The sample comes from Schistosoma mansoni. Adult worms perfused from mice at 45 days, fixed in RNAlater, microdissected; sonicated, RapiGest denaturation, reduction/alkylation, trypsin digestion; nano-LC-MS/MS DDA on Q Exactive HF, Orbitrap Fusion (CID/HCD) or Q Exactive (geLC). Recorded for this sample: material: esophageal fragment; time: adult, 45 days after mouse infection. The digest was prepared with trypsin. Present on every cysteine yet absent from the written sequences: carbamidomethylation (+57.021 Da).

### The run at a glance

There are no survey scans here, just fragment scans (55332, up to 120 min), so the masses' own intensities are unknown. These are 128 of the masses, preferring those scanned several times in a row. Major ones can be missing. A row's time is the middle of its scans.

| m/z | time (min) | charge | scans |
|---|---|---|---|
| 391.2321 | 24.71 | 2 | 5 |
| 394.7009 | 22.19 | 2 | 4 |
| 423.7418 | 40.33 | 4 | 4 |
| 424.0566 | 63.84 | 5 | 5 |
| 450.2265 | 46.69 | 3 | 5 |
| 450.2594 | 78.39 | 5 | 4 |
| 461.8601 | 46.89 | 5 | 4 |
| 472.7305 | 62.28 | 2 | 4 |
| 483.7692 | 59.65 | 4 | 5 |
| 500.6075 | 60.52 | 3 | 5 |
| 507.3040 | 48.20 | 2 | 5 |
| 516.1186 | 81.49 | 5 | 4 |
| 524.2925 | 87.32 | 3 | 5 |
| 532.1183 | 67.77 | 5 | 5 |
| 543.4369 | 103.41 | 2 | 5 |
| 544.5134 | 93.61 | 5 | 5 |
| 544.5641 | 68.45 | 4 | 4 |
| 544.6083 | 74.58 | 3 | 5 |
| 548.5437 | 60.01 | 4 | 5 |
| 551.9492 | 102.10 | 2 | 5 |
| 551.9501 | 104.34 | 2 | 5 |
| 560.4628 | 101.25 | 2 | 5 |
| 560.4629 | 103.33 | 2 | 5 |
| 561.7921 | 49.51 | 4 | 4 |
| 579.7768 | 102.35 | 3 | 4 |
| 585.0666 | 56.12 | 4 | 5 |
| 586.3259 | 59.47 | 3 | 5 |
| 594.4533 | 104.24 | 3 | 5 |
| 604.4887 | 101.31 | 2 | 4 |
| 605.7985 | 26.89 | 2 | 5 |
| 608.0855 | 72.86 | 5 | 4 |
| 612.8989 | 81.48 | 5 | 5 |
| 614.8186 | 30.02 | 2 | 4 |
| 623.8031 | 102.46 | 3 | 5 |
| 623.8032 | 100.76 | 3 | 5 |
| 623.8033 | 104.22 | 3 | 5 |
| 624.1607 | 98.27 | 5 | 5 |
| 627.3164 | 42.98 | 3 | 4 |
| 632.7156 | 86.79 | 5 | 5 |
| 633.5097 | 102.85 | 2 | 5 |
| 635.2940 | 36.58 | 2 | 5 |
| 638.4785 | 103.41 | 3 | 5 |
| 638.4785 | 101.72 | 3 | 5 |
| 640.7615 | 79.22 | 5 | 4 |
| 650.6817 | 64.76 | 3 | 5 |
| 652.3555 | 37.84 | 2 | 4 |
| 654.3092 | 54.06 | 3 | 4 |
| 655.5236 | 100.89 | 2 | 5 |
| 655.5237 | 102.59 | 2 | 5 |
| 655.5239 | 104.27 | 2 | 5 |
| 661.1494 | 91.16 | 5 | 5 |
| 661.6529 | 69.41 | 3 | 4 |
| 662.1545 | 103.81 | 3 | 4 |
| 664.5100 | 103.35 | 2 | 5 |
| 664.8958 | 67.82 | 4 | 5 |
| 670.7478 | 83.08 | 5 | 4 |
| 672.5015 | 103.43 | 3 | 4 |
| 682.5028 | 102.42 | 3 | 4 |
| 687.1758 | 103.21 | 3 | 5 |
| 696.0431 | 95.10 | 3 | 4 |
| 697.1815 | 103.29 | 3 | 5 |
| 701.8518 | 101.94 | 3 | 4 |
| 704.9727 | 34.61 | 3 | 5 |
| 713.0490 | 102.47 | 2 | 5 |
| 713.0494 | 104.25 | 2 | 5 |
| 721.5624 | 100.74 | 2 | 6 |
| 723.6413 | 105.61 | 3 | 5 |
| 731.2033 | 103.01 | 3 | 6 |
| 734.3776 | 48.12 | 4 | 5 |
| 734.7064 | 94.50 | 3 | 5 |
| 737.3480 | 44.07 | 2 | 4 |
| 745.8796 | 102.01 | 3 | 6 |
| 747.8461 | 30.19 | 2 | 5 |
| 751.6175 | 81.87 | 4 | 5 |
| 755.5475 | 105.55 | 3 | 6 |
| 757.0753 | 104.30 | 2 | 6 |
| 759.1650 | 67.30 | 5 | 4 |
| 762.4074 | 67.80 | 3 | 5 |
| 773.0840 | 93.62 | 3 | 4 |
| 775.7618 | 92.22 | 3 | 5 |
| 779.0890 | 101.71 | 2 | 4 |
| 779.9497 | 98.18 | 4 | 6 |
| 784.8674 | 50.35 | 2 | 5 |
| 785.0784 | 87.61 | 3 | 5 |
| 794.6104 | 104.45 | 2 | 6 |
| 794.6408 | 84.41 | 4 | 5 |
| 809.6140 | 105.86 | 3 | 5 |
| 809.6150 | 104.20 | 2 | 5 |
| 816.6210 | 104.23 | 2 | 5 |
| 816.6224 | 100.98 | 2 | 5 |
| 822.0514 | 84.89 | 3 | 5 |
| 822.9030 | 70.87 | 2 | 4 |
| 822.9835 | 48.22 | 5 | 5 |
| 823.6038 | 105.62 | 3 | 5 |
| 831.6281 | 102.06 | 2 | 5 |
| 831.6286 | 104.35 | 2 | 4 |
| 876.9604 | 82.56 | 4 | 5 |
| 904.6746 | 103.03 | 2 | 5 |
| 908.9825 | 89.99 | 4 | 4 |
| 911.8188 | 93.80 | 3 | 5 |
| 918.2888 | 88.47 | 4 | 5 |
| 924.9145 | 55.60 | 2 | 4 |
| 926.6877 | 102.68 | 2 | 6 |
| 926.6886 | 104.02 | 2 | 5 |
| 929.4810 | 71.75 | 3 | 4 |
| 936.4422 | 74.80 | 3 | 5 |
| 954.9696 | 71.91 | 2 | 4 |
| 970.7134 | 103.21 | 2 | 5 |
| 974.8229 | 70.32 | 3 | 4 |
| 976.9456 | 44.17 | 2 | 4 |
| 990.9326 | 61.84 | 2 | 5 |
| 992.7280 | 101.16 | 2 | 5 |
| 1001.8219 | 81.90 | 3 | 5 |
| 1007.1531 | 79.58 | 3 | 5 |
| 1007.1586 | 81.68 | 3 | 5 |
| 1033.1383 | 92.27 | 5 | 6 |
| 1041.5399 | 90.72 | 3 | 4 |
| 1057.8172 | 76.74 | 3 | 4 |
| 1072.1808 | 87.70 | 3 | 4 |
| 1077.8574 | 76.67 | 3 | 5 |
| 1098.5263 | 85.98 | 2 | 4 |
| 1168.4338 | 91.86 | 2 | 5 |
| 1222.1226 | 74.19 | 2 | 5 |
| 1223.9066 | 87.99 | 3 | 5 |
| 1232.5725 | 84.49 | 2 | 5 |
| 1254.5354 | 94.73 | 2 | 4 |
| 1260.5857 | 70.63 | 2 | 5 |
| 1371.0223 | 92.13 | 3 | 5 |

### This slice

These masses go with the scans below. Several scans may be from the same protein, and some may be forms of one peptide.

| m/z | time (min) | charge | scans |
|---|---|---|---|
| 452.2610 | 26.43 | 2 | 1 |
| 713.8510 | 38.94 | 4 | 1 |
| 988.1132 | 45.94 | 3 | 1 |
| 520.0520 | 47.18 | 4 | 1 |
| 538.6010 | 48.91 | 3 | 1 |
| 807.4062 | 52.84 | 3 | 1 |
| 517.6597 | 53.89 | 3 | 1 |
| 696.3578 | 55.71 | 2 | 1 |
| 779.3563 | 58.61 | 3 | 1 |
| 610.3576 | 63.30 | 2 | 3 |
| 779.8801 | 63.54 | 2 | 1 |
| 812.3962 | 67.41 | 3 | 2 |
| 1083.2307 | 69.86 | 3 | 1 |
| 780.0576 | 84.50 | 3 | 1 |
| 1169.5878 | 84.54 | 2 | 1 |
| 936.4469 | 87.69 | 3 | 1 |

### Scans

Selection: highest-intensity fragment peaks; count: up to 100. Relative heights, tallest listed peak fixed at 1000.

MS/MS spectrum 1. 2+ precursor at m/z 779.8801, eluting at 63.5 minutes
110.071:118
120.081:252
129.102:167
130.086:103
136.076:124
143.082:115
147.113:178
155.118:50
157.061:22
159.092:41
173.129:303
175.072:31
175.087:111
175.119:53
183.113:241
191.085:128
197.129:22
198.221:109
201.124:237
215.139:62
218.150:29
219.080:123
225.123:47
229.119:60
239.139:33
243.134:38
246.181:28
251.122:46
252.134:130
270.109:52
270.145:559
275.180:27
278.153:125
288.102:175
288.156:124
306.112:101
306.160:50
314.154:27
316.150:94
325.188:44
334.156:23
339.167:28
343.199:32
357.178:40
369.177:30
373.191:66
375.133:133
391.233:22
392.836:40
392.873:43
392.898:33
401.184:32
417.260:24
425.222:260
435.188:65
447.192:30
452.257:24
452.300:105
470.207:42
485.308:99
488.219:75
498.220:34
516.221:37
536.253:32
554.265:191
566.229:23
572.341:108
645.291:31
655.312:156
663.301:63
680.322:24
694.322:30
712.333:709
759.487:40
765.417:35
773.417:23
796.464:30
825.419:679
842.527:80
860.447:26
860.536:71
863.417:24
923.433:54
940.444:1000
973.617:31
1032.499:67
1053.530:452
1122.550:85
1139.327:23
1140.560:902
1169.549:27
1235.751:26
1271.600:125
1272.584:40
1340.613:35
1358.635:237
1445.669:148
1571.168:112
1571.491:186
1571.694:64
Peak annotations: 120.081 immonium F; 129.102 y1-H2O; 130.086 y1-NH3; 147.113 y1; 157.061 internal SS-H2O; 173.129 a2; 175.072 internal SS; 183.113 b2-H2O; 191.085 internal SM-CO; 201.124 b2; 219.080 internal SM; 229.119 internal ID; 270.145 b3-H2O; 278.153 y2; 288.102 internal SSM-H2O; 288.156 b3; 306.112 internal SSM; 316.150 internal SID; 401.184 b4-H2O; 425.222 y3; 435.188 internal GTEF; 447.192 internal MSID; 488.219 b5-H2O; 536.253 y4-H2O; 554.265 y4; 655.312 y5; 694.322 y6-H2O; 712.333 y6; 825.419 y7; 940.444 y8; 1053.530 y9; 1122.550 y10-H2O; 1140.560 y10; 1271.600 y11; 1340.613 y12-H2O; 1358.635 y12; 1445.669 y13
Proposed sequence: ISSMSIDLGTEFMK (almost certain)

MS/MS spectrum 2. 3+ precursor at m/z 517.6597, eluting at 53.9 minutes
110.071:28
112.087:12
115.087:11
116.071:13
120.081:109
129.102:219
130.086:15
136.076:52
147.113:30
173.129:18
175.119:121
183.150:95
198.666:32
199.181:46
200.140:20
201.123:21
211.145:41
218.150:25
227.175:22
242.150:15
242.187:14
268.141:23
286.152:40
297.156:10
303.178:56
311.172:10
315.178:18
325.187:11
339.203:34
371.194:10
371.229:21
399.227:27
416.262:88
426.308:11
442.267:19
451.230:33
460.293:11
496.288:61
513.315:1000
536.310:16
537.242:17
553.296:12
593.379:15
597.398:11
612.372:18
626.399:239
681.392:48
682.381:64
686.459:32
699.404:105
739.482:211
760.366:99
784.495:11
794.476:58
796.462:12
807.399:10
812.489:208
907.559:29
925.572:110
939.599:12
Peak annotations: 112.087 immonium R-NH3; 173.129 internal SL-CO; 175.119 y1; 183.150 internal IP-CO; 199.181 internal LI-CO; 201.123 internal SL; 211.145 internal IP; 227.175 internal LI; 242.150 internal IQ; 242.187 b2; 286.152 y2-NH3; 303.178 y2; 339.203 internal PIQ; 371.194 internal EIQ; 371.229 b3; 416.262 y3; 442.267 internal IQSL; 496.288 y4-NH3; 513.315 y4; 612.372 b5; 626.399 y5; 681.392 b6-H2O; 682.381 b6-NH3; 699.404 b6; 739.482 y6; 784.495 a7; 794.476 b7-H2O; 812.489 b7; 907.559 b8-H2O; 925.572 b8; 939.599 y8
Proposed sequence: IKEIQSLIIPIQR (almost certain)

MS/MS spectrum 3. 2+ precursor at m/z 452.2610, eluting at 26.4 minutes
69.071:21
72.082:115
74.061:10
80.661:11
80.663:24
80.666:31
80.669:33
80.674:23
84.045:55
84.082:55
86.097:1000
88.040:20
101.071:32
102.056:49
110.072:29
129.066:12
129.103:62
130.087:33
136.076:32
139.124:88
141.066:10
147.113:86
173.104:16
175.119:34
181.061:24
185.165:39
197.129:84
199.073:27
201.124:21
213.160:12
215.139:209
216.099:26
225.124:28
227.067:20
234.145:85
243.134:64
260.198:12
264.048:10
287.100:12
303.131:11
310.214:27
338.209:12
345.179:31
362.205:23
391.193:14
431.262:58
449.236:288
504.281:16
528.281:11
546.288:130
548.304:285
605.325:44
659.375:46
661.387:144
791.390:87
Peak annotations: 72.082 immonium V; 84.045 immonium E-H2O; 84.082 immonium K-NH3; 86.097 immonium L/I; 101.071 immonium Q; 102.056 a1; 129.103 y1-H2O; 130.087 y1-NH3; 147.113 y1; 185.165 internal IV-CO; 213.160 internal IV; 215.139 a2; 216.099 internal SQ; 225.124 y4(2+); 234.145 y2; 243.134 b2; 303.131 internal SQS; 338.209 b3-H2O; 345.179 y3-NH3; 362.205 y3; 449.236 y4; 548.304 y5; 661.387 y6
Proposed sequence: ELIVSQSK (almost certain)

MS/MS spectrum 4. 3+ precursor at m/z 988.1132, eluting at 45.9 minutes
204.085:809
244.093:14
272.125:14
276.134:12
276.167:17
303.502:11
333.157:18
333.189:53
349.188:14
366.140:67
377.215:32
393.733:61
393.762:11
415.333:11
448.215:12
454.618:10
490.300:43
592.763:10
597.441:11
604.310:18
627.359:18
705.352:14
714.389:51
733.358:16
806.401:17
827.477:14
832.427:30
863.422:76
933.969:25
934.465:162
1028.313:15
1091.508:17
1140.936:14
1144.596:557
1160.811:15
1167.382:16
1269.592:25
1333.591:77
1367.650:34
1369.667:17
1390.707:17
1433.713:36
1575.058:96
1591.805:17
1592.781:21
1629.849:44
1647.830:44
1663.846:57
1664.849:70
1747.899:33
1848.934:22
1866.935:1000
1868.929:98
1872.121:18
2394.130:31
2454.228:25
Peak annotations: 204.085 HexNAc oxonium; 276.134 b2; 276.167 y2; 333.157 b3; 349.188 y6-NH3(2+); 366.140 HexHexNAc oxonium; 377.215 y3; 490.300 y4; 627.359 y5; 714.389 y6; 827.477 y7; 832.427 Y0(2+); 933.969 Y1(2+); 1663.846 Y0; 1664.849 Y0+i; 1866.935 Y1; 2394.130 Y4
Proposed sequence: FQGLNYN[Glycan:HexNAc4Hex3]LSHITTR (highly likely)

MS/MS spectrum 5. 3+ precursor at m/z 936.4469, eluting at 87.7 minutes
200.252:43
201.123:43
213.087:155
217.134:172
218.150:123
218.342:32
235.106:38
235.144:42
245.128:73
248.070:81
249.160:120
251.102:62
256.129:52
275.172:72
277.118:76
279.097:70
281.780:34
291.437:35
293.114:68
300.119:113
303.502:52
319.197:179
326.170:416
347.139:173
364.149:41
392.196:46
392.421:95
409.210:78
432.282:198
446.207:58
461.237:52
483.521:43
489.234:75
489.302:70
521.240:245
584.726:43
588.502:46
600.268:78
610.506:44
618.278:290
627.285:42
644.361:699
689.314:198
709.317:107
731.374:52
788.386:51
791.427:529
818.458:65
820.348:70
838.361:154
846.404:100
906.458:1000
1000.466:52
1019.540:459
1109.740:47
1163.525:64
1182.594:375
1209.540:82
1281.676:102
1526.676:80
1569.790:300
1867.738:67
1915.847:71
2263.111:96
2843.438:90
Peak annotations: 201.123 y2-NH3; 213.087 internal PD; 217.134 internal PF-CO; 218.150 y2; 245.128 internal PF; 251.102 internal DY-CO; 277.118 internal FE; 279.097 internal DY; 293.114 internal YE; 300.119 b3-H2O; 319.197 y3; 326.170 internal PID; 364.149 internal YEA; 392.196 internal PFF; 432.282 y4; 489.234 internal PIDY; 521.240 internal EPFF; 618.278 internal PIDYE; 644.361 y6; 689.314 internal PIDYEA; 709.317 b6; 731.374 internal PFFEPI; 791.427 y7; 820.348 b7-H2O; 838.361 b7; 906.458 y8; 1019.540 y9; 1163.525 b10; 1182.594 y10; 1281.676 y11; 1526.676 b13
Proposed sequence: STEPFFEPIDYEAVYLDFPDLTAK (almost certain)
Probably co-isolated: SCVVVSGATTAIEIAEQQFTEVTIGAK [z=3] - 248.070 b2; 275.172 y3; 347.139 b3; 446.207 b4; 489.302 y5; 818.458 y8

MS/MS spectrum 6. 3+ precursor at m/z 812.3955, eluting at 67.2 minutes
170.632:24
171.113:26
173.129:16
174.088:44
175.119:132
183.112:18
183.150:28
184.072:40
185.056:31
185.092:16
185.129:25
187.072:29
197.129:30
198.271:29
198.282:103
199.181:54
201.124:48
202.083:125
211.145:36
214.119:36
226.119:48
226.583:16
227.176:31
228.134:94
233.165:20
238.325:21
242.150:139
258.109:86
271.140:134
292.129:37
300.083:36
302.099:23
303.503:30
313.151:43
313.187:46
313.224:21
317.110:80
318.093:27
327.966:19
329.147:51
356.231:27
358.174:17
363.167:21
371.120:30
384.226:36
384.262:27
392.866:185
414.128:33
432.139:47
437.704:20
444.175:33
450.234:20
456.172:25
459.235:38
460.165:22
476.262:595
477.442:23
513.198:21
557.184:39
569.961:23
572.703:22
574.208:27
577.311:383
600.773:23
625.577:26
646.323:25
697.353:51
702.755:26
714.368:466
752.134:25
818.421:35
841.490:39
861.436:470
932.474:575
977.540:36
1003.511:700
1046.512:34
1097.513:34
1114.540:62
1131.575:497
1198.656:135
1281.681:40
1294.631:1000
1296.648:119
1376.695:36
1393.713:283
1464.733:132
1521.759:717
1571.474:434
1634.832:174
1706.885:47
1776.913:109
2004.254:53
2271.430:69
Peak annotations: 171.113 internal LG; 174.088 internal NS-CO; 175.119 y1; 184.072 internal NS-H2O; 185.129 internal AL; 187.072 internal DA; 202.083 internal NS; 214.119 internal VN; 228.134 internal GAV; 242.150 internal ALG; 258.109 internal DAA; 271.140 b3; 292.129 internal YQ; 300.083 internal SDD-H2O; 302.099 internal DDA; 313.187 internal AALG; 317.110 internal NSD; 318.093 internal SDD; 329.147 internal DAAA; 358.174 b4; 363.167 internal YQA; 432.139 internal NSDD; 456.172 b5-NH3; 459.235 y4-NH3; 476.262 y4; 577.311 y5; 697.353 y12(2+); 714.368 y6; 861.436 y7; 932.474 y8; 1003.511 y9; 1114.540 y10-NH3; 1131.575 y10; 1294.631 y11; 1393.713 y12; 1464.733 y13; 1521.759 y14; 1634.832 y15; 1776.913 y17
Proposed sequence: GVNSDDAAALGAVYQAAFHTPGFR (almost certain)

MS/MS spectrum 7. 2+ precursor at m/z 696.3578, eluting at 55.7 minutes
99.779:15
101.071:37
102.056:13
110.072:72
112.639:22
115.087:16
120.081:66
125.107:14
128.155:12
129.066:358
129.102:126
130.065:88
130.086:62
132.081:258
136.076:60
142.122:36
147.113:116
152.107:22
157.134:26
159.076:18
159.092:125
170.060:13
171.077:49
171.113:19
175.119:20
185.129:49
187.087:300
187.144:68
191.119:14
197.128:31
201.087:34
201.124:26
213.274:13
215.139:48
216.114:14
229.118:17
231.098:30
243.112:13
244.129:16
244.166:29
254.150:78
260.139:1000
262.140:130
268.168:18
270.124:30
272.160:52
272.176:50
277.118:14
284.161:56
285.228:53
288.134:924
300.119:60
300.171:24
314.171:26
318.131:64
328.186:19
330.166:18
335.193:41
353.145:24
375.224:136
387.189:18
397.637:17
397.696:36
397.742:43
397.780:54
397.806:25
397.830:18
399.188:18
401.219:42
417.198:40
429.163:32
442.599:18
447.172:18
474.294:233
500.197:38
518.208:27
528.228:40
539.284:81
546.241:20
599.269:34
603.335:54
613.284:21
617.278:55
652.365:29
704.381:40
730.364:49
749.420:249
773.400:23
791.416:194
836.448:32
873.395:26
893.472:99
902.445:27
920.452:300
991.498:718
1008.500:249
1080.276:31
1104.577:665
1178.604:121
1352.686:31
Peak annotations: 102.056 immonium E; 129.102 y1-H2O; 130.086 y1-NH3; 147.113 y1; 157.134 internal LA-CO; 159.092 immonium W; 185.129 internal LA; 201.087 internal AE; 201.124 internal EV-CO; 229.118 internal EV; 231.098 internal TE; 244.129 y2-H2O; 260.139 a2; 262.140 y2; 270.124 b2-H2O; 272.176 internal WL-CO; 288.134 b2; 300.119 internal EST-H2O; 300.171 internal WL; 314.171 internal LAE; 318.131 internal EST; 328.186 internal VLD; 330.166 internal TEV; 375.224 y3; 401.219 b3; 417.198 internal STEV; 447.172 internal ESTE; 474.294 y4; 603.335 y5; 704.381 y6; 773.400 y7-H2O; 791.416 y7; 902.445 y8-H2O; 920.452 y8; 991.498 y9; 1104.577 y10
Proposed sequence: TWLAESTEVLDK (almost certain)
Probably co-isolated: LTGLDGSPLGFTSK [z=2] - 215.139 b2; 272.160 b3; 335.193 y3; 539.284 y5; 652.365 y6; 749.420 y7; 836.448 y8; 893.472 y9; 1008.500 y10; 1178.604 y12

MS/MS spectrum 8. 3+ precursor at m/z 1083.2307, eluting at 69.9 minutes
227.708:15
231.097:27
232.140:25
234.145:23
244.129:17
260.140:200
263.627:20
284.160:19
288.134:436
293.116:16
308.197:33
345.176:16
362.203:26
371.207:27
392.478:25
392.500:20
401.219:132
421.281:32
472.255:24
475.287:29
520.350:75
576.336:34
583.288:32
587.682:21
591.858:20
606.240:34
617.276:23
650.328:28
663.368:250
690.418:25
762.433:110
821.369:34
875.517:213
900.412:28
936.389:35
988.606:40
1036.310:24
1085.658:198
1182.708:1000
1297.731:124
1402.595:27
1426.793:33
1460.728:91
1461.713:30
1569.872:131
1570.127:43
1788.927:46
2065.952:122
Peak annotations: 231.097 internal TE; 234.145 y2; 244.129 internal DK; 260.140 a2; 288.134 b2; 308.197 internal PPI; 345.176 y3-NH3; 362.203 y3; 371.207 internal WLA; 401.219 b3; 421.281 internal PPIL; 472.255 b4; 475.287 y4; 520.350 internal PPILV; 576.336 y5; 583.288 b5-H2O; 591.858 y11(2+); 606.240 internal PTYED; 663.368 y6; 762.433 y7; 875.517 y8; 900.412 b8-H2O; 988.606 y9; 1085.658 y10; 1182.708 y11; 1297.731 y12; 1460.728 b13; 2065.952 b18
Proposed sequence: TWLAESTEVLDKSPTYEDPPILVSTIQSK (almost certain)

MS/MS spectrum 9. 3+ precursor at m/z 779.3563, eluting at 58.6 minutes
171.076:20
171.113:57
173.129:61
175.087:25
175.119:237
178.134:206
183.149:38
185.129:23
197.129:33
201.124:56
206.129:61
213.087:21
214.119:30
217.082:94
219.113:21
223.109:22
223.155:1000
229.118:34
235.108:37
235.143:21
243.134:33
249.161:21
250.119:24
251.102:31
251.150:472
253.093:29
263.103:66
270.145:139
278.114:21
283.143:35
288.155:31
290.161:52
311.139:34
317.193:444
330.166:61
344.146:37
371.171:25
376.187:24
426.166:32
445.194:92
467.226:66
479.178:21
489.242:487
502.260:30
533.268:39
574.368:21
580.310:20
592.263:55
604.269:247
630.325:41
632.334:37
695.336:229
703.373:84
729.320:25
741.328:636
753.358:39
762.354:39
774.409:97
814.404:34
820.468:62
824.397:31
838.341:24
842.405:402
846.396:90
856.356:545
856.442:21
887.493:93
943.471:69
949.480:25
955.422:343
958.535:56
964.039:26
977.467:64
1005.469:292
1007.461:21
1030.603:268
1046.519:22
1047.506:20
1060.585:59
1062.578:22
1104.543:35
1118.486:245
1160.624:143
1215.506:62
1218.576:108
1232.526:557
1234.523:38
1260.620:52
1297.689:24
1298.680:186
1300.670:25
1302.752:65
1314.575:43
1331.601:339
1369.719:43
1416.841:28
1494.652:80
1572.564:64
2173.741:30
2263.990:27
Peak annotations: 175.119 y1; 201.124 internal DL-CO; 214.119 internal VN; 217.082 internal TD; 223.155 a2; 229.118 internal DL; 235.108 internal DF-CO; 250.119 internal NY-CO; 251.150 b2; 253.093 internal DH; 263.103 internal DF; 278.114 internal NY; 283.143 internal FY-CO; 311.139 internal FY; 317.193 y3; 330.166 internal ITD; 344.146 internal DLD; 371.171 y7(2+); 376.187 internal LDF; 426.166 internal DFY; 445.194 internal TDLD; 467.226 b4; 489.242 y5; 580.310 b5; 604.269 y6; 695.336 b6; 741.328 y7; 824.397 b7-H2O; 838.341 y8-H2O; 842.405 b7; 856.356 y8; 955.422 y9; 977.467 a8; 1005.469 b8; 1104.543 b9; 1118.486 y10; 1215.506 y11-NH3; 1218.576 b10; 1232.526 y11; 1314.575 y12-NH3; 1331.601 y12; 1494.652 y13
Proposed sequence: HITDLDFYVNYVDHDGDAAR (almost certain)
Probably co-isolated: SSLYGPTEMAHTTAIAAVEAASR [z=3] - 288.155 b3; 533.268 y5; 632.334 y6; 703.373 y7; 774.409 y8; 887.493 y9; 958.535 y10; 1160.624 y12; 1297.689 y13

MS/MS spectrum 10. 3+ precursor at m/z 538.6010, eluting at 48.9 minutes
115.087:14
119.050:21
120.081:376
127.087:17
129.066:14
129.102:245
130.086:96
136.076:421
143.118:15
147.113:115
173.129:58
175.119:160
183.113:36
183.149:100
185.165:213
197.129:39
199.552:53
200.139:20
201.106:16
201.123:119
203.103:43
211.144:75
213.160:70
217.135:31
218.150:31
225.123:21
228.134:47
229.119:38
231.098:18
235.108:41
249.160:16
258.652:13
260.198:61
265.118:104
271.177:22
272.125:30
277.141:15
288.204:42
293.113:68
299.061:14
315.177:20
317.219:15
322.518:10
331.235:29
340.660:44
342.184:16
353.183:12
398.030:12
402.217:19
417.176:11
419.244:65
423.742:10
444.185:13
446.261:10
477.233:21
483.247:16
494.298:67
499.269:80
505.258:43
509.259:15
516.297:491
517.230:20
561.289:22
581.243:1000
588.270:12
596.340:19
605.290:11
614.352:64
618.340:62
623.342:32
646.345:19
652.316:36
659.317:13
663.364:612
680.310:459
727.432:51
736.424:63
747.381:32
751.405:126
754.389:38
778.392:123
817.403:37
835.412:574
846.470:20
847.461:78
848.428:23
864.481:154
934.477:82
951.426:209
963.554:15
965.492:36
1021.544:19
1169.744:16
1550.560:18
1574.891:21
Peak annotations: 120.081 immonium F; 175.119 y1; 258.652 y4(2+); 271.177 y2-NH3; 272.125 internal GDV; 277.141 b2-NH3; 288.204 y2; 340.660 b6(2+); 342.184 internal PML; 402.217 y3-NH3; 417.176 internal GDFP; 419.244 y3; 444.185 internal RDGD; 499.269 y4-NH3; 516.297 y4; 581.243 b5; 646.345 y5-NH3; 652.316 a6; 663.364 y5; 680.310 b6; 778.392 y6; 817.403 y7-H2O; 835.412 y7; 934.477 y8; 951.426 b9
Proposed sequence: HRDGDVVGDFPMLR (almost certain)
Probably co-isolated: LVQIEYALK [z=2] - 147.113 y1; 213.160 b2; 260.198 y2; 331.235 y3; 494.298 y4; 623.342 y5; 736.424 y6; 864.481 y7; 963.554 y8

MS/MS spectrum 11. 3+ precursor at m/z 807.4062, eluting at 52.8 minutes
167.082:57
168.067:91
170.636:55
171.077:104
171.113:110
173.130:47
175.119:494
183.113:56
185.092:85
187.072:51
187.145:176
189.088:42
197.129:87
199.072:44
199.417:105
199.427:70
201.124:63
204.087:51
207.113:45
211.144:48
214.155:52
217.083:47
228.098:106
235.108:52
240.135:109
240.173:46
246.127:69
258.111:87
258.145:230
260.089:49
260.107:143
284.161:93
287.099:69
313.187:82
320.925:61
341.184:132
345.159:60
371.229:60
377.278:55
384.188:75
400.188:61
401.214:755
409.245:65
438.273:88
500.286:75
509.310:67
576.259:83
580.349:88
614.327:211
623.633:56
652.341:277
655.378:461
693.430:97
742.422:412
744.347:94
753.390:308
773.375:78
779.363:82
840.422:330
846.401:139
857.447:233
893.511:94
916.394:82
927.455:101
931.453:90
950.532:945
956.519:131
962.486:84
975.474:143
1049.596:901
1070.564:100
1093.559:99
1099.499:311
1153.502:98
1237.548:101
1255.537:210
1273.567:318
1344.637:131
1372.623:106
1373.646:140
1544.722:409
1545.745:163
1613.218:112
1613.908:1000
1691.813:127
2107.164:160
Peak annotations: 171.113 b2; 175.119 y1; 240.135 b3-H2O; 258.145 b3; 260.089 internal GDS; 287.099 internal GGGD; 341.184 b4-H2O; 371.229 internal LSGL; 384.188 y3-NH3; 401.214 y3; 500.286 y4; 614.327 y5; 742.422 y6; 744.347 y14(2+); 840.422 y7-NH3; 846.401 y16(2+); 857.447 y7; 931.453 y18(2+); 956.519 y8; 1070.564 y9; 1373.646 y12; 1544.722 y15; 1545.745 b17-H2O; 1691.813 y16
Proposed sequence: IGSTLSGLFGGGDSTNVDKNVPER (almost certain)

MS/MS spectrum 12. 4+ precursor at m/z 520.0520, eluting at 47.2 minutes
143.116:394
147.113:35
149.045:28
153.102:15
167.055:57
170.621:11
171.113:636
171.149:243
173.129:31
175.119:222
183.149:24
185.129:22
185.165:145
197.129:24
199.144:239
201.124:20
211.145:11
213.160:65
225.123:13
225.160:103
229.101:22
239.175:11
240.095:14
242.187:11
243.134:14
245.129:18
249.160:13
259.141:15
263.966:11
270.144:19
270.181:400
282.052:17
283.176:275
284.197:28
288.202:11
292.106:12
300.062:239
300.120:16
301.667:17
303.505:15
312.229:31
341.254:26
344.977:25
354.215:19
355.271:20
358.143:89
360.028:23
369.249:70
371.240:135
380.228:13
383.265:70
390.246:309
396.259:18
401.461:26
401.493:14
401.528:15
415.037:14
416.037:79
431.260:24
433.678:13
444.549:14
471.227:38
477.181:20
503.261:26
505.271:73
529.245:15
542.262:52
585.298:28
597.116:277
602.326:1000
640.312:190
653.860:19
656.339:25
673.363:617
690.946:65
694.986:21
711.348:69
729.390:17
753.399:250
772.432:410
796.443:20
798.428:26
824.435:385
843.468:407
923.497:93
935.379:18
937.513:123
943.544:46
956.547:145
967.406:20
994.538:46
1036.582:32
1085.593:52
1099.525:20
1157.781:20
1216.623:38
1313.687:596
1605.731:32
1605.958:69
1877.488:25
Peak annotations: 143.116 a2; 153.102 b2-H2O; 171.113 b2; 171.149 internal VV-CO; 175.119 y1; 183.149 internal LP-CO; 185.129 internal IA; 185.165 internal VL-CO; 199.144 internal VV; 211.145 internal LP; 213.160 internal VL; 225.123 y6(3+); 229.101 internal PM; 242.187 a3; 243.134 internal EI; 270.181 b3; 283.176 internal PGK; 284.197 internal IAV; 300.120 internal PDS; 301.667 y5(2+); 312.229 internal VVL; 341.254 a4; 358.143 internal PME; 369.249 b4; 380.228 internal PGKP; 383.265 internal AVVL; 390.246 y3; 396.259 internal LPGK; 471.227 internal PMEI; 505.271 y4; 542.262 internal PMEIA; 585.298 y5-NH3; 602.326 y5; 640.312 internal PGKPME; 656.339 y6-NH3; 673.363 y6; 772.432 y7; 798.428 y15(2+); 843.468 y8; 956.547 y9; 1085.593 y10; 1313.687 y12
Proposed sequence: VAVVLPGKPMEIAVAPDSKR (almost certain)

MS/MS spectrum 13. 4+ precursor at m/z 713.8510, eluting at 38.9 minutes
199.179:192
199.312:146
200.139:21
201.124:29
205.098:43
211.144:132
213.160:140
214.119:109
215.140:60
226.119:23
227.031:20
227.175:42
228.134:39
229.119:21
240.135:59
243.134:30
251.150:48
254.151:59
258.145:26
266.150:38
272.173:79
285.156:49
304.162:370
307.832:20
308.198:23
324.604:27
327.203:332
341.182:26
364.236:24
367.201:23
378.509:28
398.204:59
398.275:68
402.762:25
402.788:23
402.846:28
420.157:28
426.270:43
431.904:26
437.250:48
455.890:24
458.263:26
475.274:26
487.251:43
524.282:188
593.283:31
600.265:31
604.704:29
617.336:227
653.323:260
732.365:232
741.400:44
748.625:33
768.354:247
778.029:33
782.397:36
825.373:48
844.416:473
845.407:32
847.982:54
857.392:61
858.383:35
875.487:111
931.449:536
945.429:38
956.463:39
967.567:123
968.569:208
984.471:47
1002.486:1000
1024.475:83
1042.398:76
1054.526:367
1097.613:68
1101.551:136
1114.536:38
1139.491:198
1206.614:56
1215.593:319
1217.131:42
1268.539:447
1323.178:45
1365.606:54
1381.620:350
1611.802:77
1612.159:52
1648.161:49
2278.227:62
Peak annotations: 266.150 b3; 308.198 internal PPL; 364.236 internal LHI; 398.204 internal PGDK; 437.250 y3; 524.282 y4; 600.265 internal PGDKSD; 653.323 y5; 768.354 y6; 1024.475 y8; 1139.491 y9; 1268.539 y10; 1381.620 y11
Proposed sequence: APPLPGDKSDKDLHIEDQQDESYVR (highly likely)

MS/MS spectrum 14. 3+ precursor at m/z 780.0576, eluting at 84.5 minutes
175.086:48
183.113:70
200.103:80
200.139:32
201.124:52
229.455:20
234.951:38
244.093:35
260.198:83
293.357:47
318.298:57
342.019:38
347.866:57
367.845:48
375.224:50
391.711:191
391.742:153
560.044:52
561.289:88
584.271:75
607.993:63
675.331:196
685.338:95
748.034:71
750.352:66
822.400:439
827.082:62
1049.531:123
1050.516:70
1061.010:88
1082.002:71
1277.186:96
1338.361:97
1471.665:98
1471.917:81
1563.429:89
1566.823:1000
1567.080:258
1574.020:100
Peak annotations: 183.113 b2-H2O; 201.124 b2; 260.198 y2; 375.224 y3; 561.289 y5; 584.271 b6-H2O; 675.331 y6; 822.400 y7; 1049.531 y9; 1061.010 y19-NH3(2+)
Proposed sequence: LSANSEIFAQVENLFNGEDLK (highly likely)

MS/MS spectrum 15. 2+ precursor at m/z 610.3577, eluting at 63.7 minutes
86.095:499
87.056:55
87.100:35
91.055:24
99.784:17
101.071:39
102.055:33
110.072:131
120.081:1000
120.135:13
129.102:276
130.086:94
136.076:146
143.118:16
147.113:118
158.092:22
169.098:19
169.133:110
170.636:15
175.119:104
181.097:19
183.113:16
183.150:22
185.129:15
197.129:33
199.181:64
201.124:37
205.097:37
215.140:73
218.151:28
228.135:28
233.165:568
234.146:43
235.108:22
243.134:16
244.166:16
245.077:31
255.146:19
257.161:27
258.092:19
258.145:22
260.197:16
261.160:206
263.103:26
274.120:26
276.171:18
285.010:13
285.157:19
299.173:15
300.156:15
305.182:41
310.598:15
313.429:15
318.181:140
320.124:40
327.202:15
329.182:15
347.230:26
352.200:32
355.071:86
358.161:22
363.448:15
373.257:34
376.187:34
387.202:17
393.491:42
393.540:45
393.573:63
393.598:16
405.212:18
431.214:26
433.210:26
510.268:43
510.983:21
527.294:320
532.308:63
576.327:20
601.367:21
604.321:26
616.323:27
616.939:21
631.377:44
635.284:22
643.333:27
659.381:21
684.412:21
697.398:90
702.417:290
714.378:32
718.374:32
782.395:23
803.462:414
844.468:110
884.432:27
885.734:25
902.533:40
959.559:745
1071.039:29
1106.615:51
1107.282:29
Peak annotations: 86.095 immonium L/I; 87.056 immonium N; 120.081 immonium F; 129.102 y1-H2O; 130.086 y1-NH3; 147.113 y1; 183.113 internal SL-H2O; 185.129 internal LA; 201.124 internal SL; 205.097 internal FG; 228.135 internal NL; 233.165 a2; 234.146 y2; 258.145 internal GSL; 261.160 b2; 285.157 internal AVN; 299.173 internal NLA; 305.182 y3; 318.181 b3; 327.202 internal VNL; 329.182 internal GSLA; 387.202 b4-H2O; 405.212 b4; 532.308 y5; 631.377 y6; 702.417 y7; 902.533 y9; 959.559 y10; 1106.615 y11
Proposed sequence: LFGSLAVNLASK (almost certain)

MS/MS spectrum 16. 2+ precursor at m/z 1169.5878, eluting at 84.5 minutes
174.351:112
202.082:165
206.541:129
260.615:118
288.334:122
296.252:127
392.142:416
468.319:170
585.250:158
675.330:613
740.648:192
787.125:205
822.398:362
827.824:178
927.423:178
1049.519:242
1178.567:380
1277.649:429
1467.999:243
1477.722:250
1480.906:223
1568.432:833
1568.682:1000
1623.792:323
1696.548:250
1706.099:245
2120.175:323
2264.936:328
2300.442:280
Same neutral mass as scan 14, in a different charge state and at about the same time. Recurring here: that scan's y6, y7 and y9.
Peak annotations: 585.250 b6-NH3; 675.330 y6; 822.398 y7; 1049.519 y9; 1178.567 y10; 1277.649 y11; 1623.792 y14
Proposed sequence: LSANSEIFAQVENLFNGEDLK (highly likely)

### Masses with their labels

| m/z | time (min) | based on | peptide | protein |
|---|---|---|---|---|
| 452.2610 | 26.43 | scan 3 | ELIVSQSK | Hypoxia up-regulated protein 1 (A0A5K4EHY0) |
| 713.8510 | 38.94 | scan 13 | APPLPGDKSDKDLHIEDQQDESYVR | Hypoxia up-regulated protein 1 (A0A5K4EHY0) |
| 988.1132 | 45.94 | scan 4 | FQGLNYN[Glycan:HexNAc4Hex3]LSHITTR | Hypoxia up-regulated protein 1 (A0A5K4EHY0) |
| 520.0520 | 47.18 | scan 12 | VAVVLPGKPMEIAVAPDSKR | Hypoxia up-regulated protein 1 (A0A5K4EHY0) |
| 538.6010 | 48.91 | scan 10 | HRDGDVVGDFPMLR | Hypoxia up-regulated protein 1 (A0A5K4EHY0) |
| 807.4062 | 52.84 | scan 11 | IGSTLSGLFGGGDSTNVDKNVPER | Hypoxia up-regulated protein 1 (A0A5K4EHY0) |
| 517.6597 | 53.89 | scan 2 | IKEIQSLIIPIQR | Hypoxia up-regulated protein 1 (A0A5K4EHY0) |
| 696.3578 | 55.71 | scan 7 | TWLAESTEVLDK | Hypoxia up-regulated protein 1 (A0A5K4EHY0) |
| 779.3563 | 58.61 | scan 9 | HITDLDFYVNYVDHDGDAAR | Hypoxia up-regulated protein 1 (A0A5K4EHY0) |
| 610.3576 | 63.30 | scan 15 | LFGSLAVNLASK | Hypoxia up-regulated protein 1 (A0A5K4EHY0) |
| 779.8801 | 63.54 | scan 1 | ISSMSIDLGTEFMK | Hypoxia up-regulated protein 1 (A0A5K4EHY0) |
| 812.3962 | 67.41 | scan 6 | GVNSDDAAALGAVYQAAFHTPGFR | Hypoxia up-regulated protein 1 (A0A5K4EHY0) |
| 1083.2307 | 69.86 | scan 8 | TWLAESTEVLDKSPTYEDPPILVSTIQSK | Hypoxia up-regulated protein 1 (A0A5K4EHY0) |
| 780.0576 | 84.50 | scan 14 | LSANSEIFAQVENLFNGEDLK | Hypoxia up-regulated protein 1 (A0A5K4EHY0) |
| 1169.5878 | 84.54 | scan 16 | LSANSEIFAQVENLFNGEDLK | Hypoxia up-regulated protein 1 (A0A5K4EHY0) |
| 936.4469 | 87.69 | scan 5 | STEPFFEPIDYEAVYLDFPDLTAK | Hypoxia up-regulated protein 1 (A0A5K4EHY0) |

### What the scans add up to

- Scans 1, 2, 3, 4, 5, 6, 7, 8, 9, 10, 11, 12, 13, 14, 15 and 16: 15 peptides of Hypoxia up-regulated protein 1 (A0A5K4EHY0). These scans cover residues 18-51, 65-76, 235-248, 307-327, 393-416, 437-461, 482-515, 575-598, 651-682, 757-769 and 856-884 of its 965 residues.